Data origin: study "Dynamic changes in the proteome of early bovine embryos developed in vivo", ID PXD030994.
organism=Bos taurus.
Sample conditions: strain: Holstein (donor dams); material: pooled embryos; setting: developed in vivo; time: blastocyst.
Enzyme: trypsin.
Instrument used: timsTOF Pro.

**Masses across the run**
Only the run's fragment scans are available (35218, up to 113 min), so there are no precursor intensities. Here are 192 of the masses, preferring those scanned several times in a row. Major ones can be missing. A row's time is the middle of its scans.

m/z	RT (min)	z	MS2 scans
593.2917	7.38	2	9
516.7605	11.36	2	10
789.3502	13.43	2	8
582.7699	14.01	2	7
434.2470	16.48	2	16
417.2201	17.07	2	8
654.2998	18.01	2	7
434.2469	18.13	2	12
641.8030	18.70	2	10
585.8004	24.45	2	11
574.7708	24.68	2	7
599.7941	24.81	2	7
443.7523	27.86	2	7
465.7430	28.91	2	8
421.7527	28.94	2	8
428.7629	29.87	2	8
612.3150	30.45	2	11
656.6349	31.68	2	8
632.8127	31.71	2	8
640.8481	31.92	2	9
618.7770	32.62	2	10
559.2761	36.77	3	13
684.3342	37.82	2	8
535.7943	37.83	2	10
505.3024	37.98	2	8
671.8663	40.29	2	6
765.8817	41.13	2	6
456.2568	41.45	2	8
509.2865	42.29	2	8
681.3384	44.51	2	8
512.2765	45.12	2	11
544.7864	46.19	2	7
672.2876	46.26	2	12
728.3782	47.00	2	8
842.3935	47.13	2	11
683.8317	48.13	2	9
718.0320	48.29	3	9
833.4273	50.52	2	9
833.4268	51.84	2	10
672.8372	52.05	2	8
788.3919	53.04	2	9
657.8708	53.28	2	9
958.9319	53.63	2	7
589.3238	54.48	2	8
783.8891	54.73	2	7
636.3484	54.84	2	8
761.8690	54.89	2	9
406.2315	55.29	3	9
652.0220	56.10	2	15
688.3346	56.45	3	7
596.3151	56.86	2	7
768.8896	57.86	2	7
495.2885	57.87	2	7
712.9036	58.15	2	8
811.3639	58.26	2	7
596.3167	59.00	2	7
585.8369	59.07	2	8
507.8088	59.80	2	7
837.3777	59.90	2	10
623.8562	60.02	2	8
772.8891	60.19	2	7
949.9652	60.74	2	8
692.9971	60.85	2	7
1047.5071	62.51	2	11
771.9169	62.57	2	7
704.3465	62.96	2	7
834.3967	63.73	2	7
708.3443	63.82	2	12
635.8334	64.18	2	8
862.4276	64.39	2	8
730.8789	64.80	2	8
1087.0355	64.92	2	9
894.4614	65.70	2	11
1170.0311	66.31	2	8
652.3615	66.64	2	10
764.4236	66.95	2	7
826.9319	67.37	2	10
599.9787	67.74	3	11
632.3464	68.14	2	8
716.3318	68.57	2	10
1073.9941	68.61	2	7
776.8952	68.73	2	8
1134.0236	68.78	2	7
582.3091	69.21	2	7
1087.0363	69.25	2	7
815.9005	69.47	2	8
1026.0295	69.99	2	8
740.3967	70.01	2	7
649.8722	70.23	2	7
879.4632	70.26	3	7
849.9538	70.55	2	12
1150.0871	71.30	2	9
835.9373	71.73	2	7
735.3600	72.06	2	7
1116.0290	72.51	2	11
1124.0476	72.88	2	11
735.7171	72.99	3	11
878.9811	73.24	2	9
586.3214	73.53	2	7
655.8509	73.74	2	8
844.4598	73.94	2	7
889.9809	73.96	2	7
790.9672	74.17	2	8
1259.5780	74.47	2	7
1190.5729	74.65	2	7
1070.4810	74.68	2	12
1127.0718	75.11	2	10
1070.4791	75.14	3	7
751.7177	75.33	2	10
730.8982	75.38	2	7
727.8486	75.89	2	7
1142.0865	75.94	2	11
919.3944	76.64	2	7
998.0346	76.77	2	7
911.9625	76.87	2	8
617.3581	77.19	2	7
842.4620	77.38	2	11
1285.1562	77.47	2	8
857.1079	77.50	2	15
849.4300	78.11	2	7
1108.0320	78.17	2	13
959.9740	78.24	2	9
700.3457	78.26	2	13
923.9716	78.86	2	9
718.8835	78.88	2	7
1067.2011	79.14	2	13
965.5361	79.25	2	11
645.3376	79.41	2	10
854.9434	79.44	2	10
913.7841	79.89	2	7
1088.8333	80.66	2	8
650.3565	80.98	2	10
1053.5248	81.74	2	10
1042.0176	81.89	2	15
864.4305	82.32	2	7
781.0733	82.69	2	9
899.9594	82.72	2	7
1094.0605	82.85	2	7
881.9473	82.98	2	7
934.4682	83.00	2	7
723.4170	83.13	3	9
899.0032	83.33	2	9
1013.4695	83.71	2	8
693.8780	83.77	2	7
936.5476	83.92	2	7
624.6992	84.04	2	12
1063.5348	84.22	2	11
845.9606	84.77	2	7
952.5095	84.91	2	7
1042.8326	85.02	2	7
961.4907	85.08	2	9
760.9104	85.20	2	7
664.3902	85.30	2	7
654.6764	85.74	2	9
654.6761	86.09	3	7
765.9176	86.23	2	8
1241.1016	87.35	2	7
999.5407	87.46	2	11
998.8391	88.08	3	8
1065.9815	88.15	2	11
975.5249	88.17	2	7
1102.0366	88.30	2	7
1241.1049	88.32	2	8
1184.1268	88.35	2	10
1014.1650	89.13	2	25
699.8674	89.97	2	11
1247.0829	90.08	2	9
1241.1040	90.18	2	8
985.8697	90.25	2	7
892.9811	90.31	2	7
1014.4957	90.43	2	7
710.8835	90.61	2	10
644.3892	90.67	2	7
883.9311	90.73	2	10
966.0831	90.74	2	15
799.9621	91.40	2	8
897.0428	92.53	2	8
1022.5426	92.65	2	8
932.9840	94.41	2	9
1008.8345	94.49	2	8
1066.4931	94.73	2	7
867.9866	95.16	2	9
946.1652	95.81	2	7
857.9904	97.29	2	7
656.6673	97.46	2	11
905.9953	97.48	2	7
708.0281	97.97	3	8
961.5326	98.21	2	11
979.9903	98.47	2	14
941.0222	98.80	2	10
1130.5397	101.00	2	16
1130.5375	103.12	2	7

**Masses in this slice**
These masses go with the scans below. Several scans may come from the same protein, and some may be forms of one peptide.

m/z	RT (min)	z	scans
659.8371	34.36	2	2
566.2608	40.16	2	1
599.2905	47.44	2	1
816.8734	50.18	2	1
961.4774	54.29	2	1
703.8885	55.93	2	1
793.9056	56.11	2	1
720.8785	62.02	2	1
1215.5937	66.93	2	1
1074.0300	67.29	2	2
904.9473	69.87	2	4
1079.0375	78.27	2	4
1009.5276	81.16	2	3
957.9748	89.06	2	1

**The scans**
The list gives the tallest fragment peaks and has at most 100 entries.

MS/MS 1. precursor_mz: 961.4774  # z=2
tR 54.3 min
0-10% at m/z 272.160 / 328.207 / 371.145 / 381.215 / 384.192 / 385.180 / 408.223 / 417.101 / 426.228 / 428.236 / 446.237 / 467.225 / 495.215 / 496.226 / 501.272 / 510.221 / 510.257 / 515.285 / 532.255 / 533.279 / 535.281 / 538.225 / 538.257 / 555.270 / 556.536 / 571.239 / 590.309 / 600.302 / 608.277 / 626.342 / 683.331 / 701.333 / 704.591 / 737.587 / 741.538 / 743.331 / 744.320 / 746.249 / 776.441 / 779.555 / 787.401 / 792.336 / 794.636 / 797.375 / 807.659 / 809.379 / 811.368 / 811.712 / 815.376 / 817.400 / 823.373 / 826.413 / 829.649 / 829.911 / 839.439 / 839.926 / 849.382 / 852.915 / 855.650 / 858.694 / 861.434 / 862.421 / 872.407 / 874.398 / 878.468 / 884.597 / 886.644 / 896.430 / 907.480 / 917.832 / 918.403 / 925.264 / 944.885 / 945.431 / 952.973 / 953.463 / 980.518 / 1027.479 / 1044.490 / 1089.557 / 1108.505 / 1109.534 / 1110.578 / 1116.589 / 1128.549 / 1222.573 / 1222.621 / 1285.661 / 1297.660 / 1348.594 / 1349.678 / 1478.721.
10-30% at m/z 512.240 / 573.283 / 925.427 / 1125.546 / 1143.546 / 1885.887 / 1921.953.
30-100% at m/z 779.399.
Possible identities:
- SIATAEQNQTVPGIQHDL (prob. 0.99)
Peak assignments: 272.160 b3, 384.192 y3, 426.228 b5-H2O, 495.215 y4-NH3, 512.240 y4, 533.279 internal PGIQH, 555.270 b6-H2O, 573.283 b6, 683.331 b7-H2O, 701.333 b7, 779.399 y7, 797.375 b8-H2O, 815.376 b8, 817.400 y15-NH3++, 829.911 b16-NH3++, 852.915 y16-NH3++, 861.434 y16++, 878.468 y8, 925.427 b9-H2O, 952.973 parent-NH3++, 1027.479 b10-NH3, 1044.490 b10, 1089.557 y10-H2O, 1125.546 b11-H2O, 1143.546 b11, 1222.621 b12-H2O, 1297.660 b13, 1349.678 y12, 1478.721 y13, 1921.953 parent

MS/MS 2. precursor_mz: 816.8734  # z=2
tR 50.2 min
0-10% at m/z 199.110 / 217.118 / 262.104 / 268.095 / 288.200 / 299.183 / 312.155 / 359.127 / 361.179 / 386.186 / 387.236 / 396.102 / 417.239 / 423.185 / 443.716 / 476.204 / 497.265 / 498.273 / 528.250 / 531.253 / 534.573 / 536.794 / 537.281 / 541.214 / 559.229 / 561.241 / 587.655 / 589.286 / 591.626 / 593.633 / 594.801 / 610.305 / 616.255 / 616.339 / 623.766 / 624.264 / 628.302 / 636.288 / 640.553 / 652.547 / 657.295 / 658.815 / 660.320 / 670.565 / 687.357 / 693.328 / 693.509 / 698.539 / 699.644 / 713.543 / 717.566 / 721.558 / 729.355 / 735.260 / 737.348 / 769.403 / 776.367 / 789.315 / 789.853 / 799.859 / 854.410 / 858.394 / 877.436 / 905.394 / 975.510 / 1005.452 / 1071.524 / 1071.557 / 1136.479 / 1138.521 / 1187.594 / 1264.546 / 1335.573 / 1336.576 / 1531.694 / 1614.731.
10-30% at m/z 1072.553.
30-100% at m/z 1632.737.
Possible identities:
- TPVAQMTEDAIDGER (prob. 0.99)
Peak assignments: 199.110 b2, 361.179 y3, 476.204 y4, 497.265 b5, 589.286 y5, 610.305 b6-H2O, 623.766 y11-H2O++, 624.264 y11-NH3++, 628.302 b6, 660.320 y6, 729.355 b7, 858.394 b8, 1005.452 y9, 1136.479 y10, 1264.546 y11, 1335.573 y12, 1531.694 y14, 1632.737 parent

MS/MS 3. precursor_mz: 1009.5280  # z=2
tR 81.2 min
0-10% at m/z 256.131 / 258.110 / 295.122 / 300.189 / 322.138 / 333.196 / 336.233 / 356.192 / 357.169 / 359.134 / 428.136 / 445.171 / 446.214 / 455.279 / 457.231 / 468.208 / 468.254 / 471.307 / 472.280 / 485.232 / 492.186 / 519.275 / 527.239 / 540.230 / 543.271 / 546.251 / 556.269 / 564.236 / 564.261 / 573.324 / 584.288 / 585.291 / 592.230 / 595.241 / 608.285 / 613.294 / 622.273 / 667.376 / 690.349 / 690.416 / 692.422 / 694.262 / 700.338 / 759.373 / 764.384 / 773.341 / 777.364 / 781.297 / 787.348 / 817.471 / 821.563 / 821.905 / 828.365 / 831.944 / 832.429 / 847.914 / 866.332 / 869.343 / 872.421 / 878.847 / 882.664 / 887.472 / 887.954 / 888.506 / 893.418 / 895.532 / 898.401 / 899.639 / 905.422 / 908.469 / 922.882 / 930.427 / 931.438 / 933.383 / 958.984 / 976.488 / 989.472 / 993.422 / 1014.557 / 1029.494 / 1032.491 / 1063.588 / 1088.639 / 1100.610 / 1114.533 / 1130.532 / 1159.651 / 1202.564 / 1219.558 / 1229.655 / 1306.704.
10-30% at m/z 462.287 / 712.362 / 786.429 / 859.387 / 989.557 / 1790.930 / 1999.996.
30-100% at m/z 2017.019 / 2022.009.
Possible identities:
- NLQEQVM(ox)AVTAQVQTLTK (prob. 0.99)
Peak assignments: 356.192 b3, 462.287 y4, 468.208 b4-NH3, 485.232 b4, 573.324 y5-NH3, 585.291 a5, 613.294 b5, 712.362 b6, 817.471 y7, 831.944 y15++, 859.387 b7, 887.472 y16-NH3++, 888.506 y8, 930.427 b8, 989.557 y9, 1029.494 b9, 1088.639 y10, 1130.532 b10, 1159.651 y11, 1306.704 y12, 1790.930 y16

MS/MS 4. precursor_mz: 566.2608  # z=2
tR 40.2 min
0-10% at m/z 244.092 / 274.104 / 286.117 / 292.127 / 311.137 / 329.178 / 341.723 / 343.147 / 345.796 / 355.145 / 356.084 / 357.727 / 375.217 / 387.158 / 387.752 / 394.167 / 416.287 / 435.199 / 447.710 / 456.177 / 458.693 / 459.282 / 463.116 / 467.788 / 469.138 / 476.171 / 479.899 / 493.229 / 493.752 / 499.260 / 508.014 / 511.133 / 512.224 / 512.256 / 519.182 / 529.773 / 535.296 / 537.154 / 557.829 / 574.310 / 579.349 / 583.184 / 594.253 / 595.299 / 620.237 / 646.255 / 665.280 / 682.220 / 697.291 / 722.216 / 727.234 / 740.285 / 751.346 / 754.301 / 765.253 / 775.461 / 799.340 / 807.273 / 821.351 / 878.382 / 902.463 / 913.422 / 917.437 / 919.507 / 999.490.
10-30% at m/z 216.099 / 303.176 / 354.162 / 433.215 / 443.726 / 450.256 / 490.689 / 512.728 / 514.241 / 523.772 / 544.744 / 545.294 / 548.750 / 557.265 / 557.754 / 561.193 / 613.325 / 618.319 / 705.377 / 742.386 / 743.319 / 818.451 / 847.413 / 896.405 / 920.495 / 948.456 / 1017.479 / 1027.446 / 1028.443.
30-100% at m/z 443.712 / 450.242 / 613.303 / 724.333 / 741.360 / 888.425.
Possible identities:
- NEFQYFQR (prob. 0.99)
Peak assignments: 216.099 a2, 244.092 b2, 303.176 y2, 433.215 y3-NH3, 450.242 y3, 557.265 parent-H2O++, 557.754 parent-NH3++, 613.303 y4, 724.333 y5-NH3, 741.360 y5, 888.425 y6, 1017.479 y7

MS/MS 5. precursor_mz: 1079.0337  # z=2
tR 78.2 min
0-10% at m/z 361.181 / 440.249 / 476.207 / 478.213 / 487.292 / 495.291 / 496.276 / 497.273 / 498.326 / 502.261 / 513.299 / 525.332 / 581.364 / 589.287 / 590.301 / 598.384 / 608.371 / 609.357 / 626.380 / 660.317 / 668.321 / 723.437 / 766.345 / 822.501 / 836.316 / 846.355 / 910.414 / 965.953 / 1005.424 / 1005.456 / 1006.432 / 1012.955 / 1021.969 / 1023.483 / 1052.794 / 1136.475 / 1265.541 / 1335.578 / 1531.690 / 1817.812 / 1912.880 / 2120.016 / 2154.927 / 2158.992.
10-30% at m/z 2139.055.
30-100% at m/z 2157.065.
Compared with scan 2, the neutral mass is about 524.32 Da heavier. Shared peaks include scan 2's y3, y4, y5, y6, y9, y10, y12 and y14. Shifted by that mass: scan 2's b2 to 723.437 (b7 here).
Possible identities:
- ILLQGTPVAQMTEDAIDGER (prob. 0.99)
Peak assignments: 361.181 y3, 476.207 y4, 525.332 b5, 589.287 y5, 598.384 a6, 608.371 b6-H2O, 609.357 b6-NH3, 626.380 b6, 660.317 y6, 723.437 b7, 766.345 y14++, 822.501 b8, 965.953 y18++, 1005.456 y9, 1136.475 y10, 1335.578 y12, 1531.690 y14, 1817.812 y17, 1912.880 y18-H2O, 2157.065 parent

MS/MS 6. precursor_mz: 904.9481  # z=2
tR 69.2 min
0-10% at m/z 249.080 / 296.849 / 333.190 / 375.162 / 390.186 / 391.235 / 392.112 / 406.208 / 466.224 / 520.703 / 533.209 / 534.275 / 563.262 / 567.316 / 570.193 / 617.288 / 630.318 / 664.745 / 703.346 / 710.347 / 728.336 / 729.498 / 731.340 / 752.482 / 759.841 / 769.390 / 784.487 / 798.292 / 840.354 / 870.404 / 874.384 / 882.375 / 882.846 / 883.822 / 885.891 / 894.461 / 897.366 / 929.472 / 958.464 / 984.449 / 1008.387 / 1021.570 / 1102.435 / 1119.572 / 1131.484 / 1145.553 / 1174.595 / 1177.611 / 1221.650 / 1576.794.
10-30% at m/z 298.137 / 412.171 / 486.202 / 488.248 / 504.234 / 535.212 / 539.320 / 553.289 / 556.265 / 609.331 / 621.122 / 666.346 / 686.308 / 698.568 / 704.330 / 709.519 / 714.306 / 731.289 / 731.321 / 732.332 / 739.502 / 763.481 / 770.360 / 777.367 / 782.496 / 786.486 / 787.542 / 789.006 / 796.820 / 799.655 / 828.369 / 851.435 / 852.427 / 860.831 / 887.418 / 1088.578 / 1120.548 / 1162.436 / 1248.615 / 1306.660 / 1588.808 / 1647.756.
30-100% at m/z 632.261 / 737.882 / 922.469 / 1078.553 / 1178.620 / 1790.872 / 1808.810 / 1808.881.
Possible identities:
- GYNPAEVGVAGQGYLWK (prob. 0.99)
Peak assignments: 298.137 internal PAE, 333.190 y2, 375.162 internal YNP, 486.202 b5-NH3, 553.289 internal PAEVGV, 609.331 y4, 632.261 b6, 666.346 y5, 714.306 b7-NH3, 731.340 b7, 737.882 y14++, 851.435 y7, 870.404 b9-NH3, 887.418 b9, 922.469 y8, 958.464 b10, 1078.553 y10, 1177.611 y11, 1306.660 y12, 1588.808 y15, 1808.881 parent

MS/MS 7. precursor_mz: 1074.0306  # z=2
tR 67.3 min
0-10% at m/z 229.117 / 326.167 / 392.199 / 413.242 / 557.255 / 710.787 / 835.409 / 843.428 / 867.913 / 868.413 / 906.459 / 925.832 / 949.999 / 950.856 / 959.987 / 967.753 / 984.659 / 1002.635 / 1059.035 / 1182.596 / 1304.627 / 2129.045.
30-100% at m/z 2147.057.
Possible identities:
- EVALEITSPEDKPEISFDK (prob. 0.60)
Peak assignments: 229.117 b2, 413.242 b4, 835.409 y7, 843.428 b8, 867.913 y15++, 868.413 y15++ isotope, 959.987 y17++, 1304.627 y11, 2147.057 parent

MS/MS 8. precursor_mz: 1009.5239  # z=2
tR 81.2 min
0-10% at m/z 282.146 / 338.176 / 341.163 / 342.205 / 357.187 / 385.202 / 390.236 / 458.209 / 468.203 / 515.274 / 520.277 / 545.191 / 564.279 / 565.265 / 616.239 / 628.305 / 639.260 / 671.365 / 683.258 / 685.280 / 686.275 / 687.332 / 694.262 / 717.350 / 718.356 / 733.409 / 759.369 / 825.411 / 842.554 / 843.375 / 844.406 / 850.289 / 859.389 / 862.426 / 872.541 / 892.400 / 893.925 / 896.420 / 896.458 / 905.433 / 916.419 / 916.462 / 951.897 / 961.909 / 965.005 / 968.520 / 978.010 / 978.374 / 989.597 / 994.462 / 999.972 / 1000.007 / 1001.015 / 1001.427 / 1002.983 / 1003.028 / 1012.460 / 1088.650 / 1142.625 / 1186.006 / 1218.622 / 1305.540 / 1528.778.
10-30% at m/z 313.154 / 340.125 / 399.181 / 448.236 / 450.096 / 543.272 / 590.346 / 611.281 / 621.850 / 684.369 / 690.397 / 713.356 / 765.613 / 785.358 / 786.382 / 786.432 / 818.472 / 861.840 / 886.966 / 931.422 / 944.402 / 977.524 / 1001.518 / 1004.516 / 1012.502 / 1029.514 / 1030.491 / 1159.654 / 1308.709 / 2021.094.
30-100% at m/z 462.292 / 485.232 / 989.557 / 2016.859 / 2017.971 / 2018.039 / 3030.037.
The same precursor as scan 3 and at about the same time. Recurring here: scan 3's b4, b7, b9, y4, y9, y10 and y11.
Possible identities:
- NLQEQVM(ox)AVTAQVQTLTK (prob. 0.90)
Peak assignments: 338.176 b3-H2O, 462.292 y4, 468.203 b4-NH3, 485.232 b4, 590.346 y5, 859.389 b7, 886.966 y16-H2O++, 977.524 parent-CH4SO++, 989.557 y9, 1001.015 parent-NH3++, 1001.518 parent-NH3++ isotope, 1012.460 b9-NH3, 1029.514 b9, 1088.650 y10, 1142.625 y11-NH3, 1159.654 y11, 2018.039 parent

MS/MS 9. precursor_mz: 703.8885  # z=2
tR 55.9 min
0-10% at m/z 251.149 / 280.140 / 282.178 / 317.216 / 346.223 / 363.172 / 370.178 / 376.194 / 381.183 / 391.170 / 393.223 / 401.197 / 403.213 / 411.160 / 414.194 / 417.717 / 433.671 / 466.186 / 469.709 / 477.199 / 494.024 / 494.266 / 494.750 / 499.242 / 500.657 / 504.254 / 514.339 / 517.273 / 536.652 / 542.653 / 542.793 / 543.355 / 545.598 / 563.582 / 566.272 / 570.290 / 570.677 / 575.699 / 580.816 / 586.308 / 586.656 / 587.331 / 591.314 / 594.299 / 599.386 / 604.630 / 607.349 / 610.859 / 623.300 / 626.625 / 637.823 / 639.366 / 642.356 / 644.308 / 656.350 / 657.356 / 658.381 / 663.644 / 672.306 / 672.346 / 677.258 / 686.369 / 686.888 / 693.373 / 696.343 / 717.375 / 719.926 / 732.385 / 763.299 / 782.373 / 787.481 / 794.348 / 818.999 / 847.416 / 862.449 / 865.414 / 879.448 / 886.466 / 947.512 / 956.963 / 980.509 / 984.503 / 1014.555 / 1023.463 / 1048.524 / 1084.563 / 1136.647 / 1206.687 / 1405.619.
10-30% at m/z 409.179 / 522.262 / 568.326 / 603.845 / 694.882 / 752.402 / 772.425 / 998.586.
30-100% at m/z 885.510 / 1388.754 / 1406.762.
Possible identities:
- EAAHLLNDALAIR (prob. 0.99)
Peak assignments: 280.140 internal AAH, 381.183 a4, 391.170 b4-H2O, 393.223 internal AAHL, 409.179 b4, 414.194 internal LNDA, 494.266 a5, 504.254 b5-H2O, 522.262 b5, 543.355 y5, 568.326 y10++, 603.845 y11++, 639.366 y12++, 658.381 y6, 694.882 parent-H2O++, 772.425 y7, 885.510 y8, 998.586 y9, 1048.524 b10, 1206.687 y11, 1406.762 parent

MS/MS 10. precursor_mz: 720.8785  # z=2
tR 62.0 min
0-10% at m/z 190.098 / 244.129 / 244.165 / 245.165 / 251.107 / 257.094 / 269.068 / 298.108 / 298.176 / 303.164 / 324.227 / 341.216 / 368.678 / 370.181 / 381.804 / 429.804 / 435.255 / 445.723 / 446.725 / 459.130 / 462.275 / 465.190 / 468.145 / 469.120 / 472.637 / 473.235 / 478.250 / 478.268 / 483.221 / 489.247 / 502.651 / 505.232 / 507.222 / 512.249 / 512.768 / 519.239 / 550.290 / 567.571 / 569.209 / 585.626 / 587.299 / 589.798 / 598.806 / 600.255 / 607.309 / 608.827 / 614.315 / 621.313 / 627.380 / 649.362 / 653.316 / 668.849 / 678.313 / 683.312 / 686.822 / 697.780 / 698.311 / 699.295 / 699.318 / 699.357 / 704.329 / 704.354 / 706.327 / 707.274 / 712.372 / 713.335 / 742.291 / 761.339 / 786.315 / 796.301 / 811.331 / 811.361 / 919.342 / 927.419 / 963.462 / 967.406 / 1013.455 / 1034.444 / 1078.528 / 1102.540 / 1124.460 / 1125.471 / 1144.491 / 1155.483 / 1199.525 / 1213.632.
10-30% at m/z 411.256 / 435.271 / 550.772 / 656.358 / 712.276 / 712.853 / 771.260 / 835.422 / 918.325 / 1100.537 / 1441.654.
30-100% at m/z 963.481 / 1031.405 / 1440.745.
Possible identities:
- NLLHQDAVDLFR (prob. 0.99)
Peak assignments: 341.216 b3, 435.271 y3, 473.235 y8-H2O++, 478.268 b4, 550.290 y4, 550.772 y9++, 598.806 y10-NH3++, 607.309 y10++, 649.362 y5, 704.329 b6-NH3, 712.372 parent-NH3++, 835.422 y7, 963.481 y8, 1100.537 y9, 1102.540 b10-NH3, 1213.632 y10, 1440.745 parent

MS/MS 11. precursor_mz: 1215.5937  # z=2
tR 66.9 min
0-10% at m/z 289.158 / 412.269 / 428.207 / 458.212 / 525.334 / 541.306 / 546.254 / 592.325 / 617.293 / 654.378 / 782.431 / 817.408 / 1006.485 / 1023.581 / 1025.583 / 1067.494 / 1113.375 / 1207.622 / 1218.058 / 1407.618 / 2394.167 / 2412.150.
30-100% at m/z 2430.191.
Possible identities:
- ILANLEQGLAEDGTTSSIAQENR (prob. 0.90)
Peak assignments: 289.158 y2, 525.334 b5, 546.254 y4, 617.293 y5, 654.378 b6, 782.431 b7, 817.408 y7, 1023.581 b10, 1407.618 y13, 2430.191 parent

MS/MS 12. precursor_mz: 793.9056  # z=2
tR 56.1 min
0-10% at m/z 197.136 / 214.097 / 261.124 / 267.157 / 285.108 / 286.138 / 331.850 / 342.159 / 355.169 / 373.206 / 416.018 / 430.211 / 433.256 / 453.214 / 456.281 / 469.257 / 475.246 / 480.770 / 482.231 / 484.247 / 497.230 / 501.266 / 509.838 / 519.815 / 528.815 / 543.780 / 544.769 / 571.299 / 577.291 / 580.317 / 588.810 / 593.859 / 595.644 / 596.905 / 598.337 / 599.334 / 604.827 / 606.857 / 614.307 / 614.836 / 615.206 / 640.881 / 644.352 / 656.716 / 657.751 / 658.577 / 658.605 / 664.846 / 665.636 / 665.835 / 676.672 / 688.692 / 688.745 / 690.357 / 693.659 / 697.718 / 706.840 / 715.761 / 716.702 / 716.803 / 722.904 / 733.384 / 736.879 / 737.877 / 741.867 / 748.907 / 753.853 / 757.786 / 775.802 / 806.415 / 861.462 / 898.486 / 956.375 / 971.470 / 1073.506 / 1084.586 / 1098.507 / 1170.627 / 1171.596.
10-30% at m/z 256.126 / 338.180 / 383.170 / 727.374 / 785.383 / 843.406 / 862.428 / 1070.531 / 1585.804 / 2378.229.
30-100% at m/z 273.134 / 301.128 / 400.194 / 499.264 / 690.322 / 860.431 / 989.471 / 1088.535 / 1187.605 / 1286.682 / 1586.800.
Possible identities:
- NWVVVEGLNTHYR (prob. 0.99)
Peak assignments: 273.134 a2, 286.138 internal VEG, 301.128 b2, 338.180 y2, 383.170 b3-NH3, 400.194 b3, 475.246 y3, 482.231 b4-NH3, 499.264 b4, 544.769 y9++, 580.317 b5-H2O, 598.337 b5, 690.322 y5, 706.840 b12++, 727.374 b6, 736.879 y12++, 785.383 parent-NH3++, 843.406 y7-NH3, 860.431 y7, 971.470 y8-H2O, 989.471 y8, 1070.531 y9-H2O, 1088.535 y9, 1187.605 y10, 1286.682 y11, 1586.800 parent

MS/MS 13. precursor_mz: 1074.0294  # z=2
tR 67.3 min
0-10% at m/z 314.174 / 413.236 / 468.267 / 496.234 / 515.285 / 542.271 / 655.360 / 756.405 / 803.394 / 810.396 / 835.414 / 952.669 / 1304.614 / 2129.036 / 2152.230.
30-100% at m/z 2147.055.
Possible identities:
- EVALEITSPEDKPEISFDK (prob. 0.90)
Peak assignments: 413.236 b4, 496.234 y4, 542.271 b5, 655.360 b6, 756.405 b7, 803.394 y14++, 835.414 y7, 1304.614 y11, 2147.055 parent

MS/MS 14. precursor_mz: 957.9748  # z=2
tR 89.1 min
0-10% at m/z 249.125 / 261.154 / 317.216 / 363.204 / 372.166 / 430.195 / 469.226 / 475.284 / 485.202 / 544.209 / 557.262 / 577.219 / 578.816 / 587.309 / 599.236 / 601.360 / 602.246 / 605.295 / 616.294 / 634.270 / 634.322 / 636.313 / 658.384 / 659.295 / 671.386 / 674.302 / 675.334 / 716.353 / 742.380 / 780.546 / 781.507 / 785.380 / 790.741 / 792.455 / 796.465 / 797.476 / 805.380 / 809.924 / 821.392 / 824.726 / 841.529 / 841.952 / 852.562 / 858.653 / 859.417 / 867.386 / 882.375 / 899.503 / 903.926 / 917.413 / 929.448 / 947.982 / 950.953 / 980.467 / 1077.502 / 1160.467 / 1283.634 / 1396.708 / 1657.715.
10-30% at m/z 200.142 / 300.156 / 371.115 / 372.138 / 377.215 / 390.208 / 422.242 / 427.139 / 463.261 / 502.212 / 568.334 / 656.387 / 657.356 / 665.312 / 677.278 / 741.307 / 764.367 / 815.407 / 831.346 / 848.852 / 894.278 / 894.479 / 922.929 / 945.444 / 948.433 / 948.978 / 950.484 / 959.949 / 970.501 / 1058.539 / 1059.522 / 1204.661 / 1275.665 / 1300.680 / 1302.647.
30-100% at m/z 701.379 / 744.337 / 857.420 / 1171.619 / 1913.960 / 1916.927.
Possible identities:
- SLDDALELIEDPELTNK (prob. 0.99)
Peak assignments: 261.154 y2, 300.156 internal DAL, 475.284 y4, 502.212 b5, 587.309 y5-NH3, 701.379 y6, 744.337 b7, 857.420 b8, 945.444 y8, 948.978 parent-H2O++, 970.501 b9, 1058.539 y9, 1171.619 y10, 1283.634 y11-NH3, 1396.708 y12-NH3

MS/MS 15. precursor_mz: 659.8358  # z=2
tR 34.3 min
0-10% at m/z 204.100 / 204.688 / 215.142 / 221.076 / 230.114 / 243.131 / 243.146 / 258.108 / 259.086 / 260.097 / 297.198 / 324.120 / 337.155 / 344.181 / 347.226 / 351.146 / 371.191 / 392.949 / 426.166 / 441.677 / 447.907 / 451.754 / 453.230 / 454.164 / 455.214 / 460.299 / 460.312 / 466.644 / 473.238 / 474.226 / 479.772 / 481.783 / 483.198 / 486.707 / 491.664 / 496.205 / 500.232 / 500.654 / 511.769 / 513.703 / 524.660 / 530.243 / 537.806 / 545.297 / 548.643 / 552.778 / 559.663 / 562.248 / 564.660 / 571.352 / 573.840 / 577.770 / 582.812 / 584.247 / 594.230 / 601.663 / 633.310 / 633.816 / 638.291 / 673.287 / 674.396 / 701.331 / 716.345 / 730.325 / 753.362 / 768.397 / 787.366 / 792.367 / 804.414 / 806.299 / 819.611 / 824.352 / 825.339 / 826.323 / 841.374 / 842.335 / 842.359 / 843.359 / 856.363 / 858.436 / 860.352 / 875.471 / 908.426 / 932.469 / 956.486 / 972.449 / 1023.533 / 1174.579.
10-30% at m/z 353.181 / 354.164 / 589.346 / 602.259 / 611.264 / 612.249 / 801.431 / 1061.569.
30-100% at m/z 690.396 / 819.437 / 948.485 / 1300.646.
Possible identities:
- QELEETEIVTK (prob. 0.99)
Peak assignments: 230.114 a2, 243.131 internal EL, 258.108 b2, 344.181 internal TEI, 347.226 y3, 353.181 b3-H2O, 354.164 b3-NH3, 371.191 b3, 460.312 y4, 500.232 b4, 589.346 y5, 611.264 b5-H2O, 612.249 b5-NH3, 690.396 y6, 730.325 b6, 801.431 y7-H2O, 819.437 y7, 842.335 b7-NH3, 948.485 y8, 972.449 b8, 1061.569 y9

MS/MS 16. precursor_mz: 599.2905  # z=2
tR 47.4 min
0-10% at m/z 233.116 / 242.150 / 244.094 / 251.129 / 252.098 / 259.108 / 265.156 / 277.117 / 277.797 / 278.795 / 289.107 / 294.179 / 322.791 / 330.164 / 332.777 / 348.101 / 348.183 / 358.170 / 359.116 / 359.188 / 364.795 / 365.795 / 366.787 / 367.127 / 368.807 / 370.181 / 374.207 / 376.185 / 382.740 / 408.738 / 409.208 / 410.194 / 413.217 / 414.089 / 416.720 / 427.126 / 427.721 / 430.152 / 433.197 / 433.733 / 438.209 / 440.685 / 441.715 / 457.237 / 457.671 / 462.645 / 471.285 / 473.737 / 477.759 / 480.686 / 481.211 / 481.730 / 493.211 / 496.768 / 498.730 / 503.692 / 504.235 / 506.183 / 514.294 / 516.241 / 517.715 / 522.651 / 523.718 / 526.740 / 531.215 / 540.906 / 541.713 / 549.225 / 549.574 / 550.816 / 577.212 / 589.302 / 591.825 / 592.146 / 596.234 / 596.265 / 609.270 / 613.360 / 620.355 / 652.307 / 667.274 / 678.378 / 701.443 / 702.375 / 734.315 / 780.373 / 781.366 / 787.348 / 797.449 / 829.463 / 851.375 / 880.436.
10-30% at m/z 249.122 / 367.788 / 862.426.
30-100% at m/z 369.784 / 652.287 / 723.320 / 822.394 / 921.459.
Possible identities:
- EFVVAGGEDFK (prob. 0.99)
Peak assignments: 249.122 a2, 259.108 b2-H2O, 277.117 b2, 294.179 y2, 358.170 b3-H2O, 359.116 internal GGED, 376.185 b3, 409.208 y3, 457.237 b4-H2O, 652.287 y6, 723.320 y7, 822.394 y8, 921.459 y9

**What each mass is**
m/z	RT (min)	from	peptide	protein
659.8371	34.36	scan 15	QELEETEIVTK	L-caldesmon (Q8HYY3)
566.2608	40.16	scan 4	NEFQYFQR	DHFR
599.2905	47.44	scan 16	EFVVAGGEDFK	STRAP
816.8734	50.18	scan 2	TPVAQMTEDAIDGER	C3
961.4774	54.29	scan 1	SIATAEQNQTVPGIQHDL	SRA1
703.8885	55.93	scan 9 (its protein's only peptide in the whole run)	EAAHLLNDALAIR	KLC2 (rests on one peptide)
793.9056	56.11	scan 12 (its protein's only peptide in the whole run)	NWVVVEGLNTHYR	MRPL24 (rests on one peptide)
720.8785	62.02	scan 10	NLLHQDAVDLFR	SYNJ2BP
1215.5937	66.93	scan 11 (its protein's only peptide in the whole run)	ILANLEQGLAEDGTTSSIAQENR	TRAPPC12 (rests on one peptide)
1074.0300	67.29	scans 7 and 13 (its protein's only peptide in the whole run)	EVALEITSPEDKPEISFDK	NDUFAF1 (rests on one peptide)
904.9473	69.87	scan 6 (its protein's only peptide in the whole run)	GYNPAEVGVAGQGYLWK	EIF2B5 (rests on one peptide)
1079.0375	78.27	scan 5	ILLQGTPVAQMTEDAIDGER	C3
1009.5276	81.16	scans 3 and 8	NLQEQVM(ox)AVTAQVQTLTK	NGDN
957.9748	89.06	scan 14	SLDDALELIEDPELTNK	DHFR

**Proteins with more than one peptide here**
- Scans 2 and 5: 2 peptides of Complement C3 (C3, Q2UVX4). These scans cover residues 979-998 of its 1661 residues.
- Scans 4 and 14: 2 peptides of Dihydrofolate reductase (DHFR, P00376). These scans cover residues 30-37 and 93-109 of its 187 residues.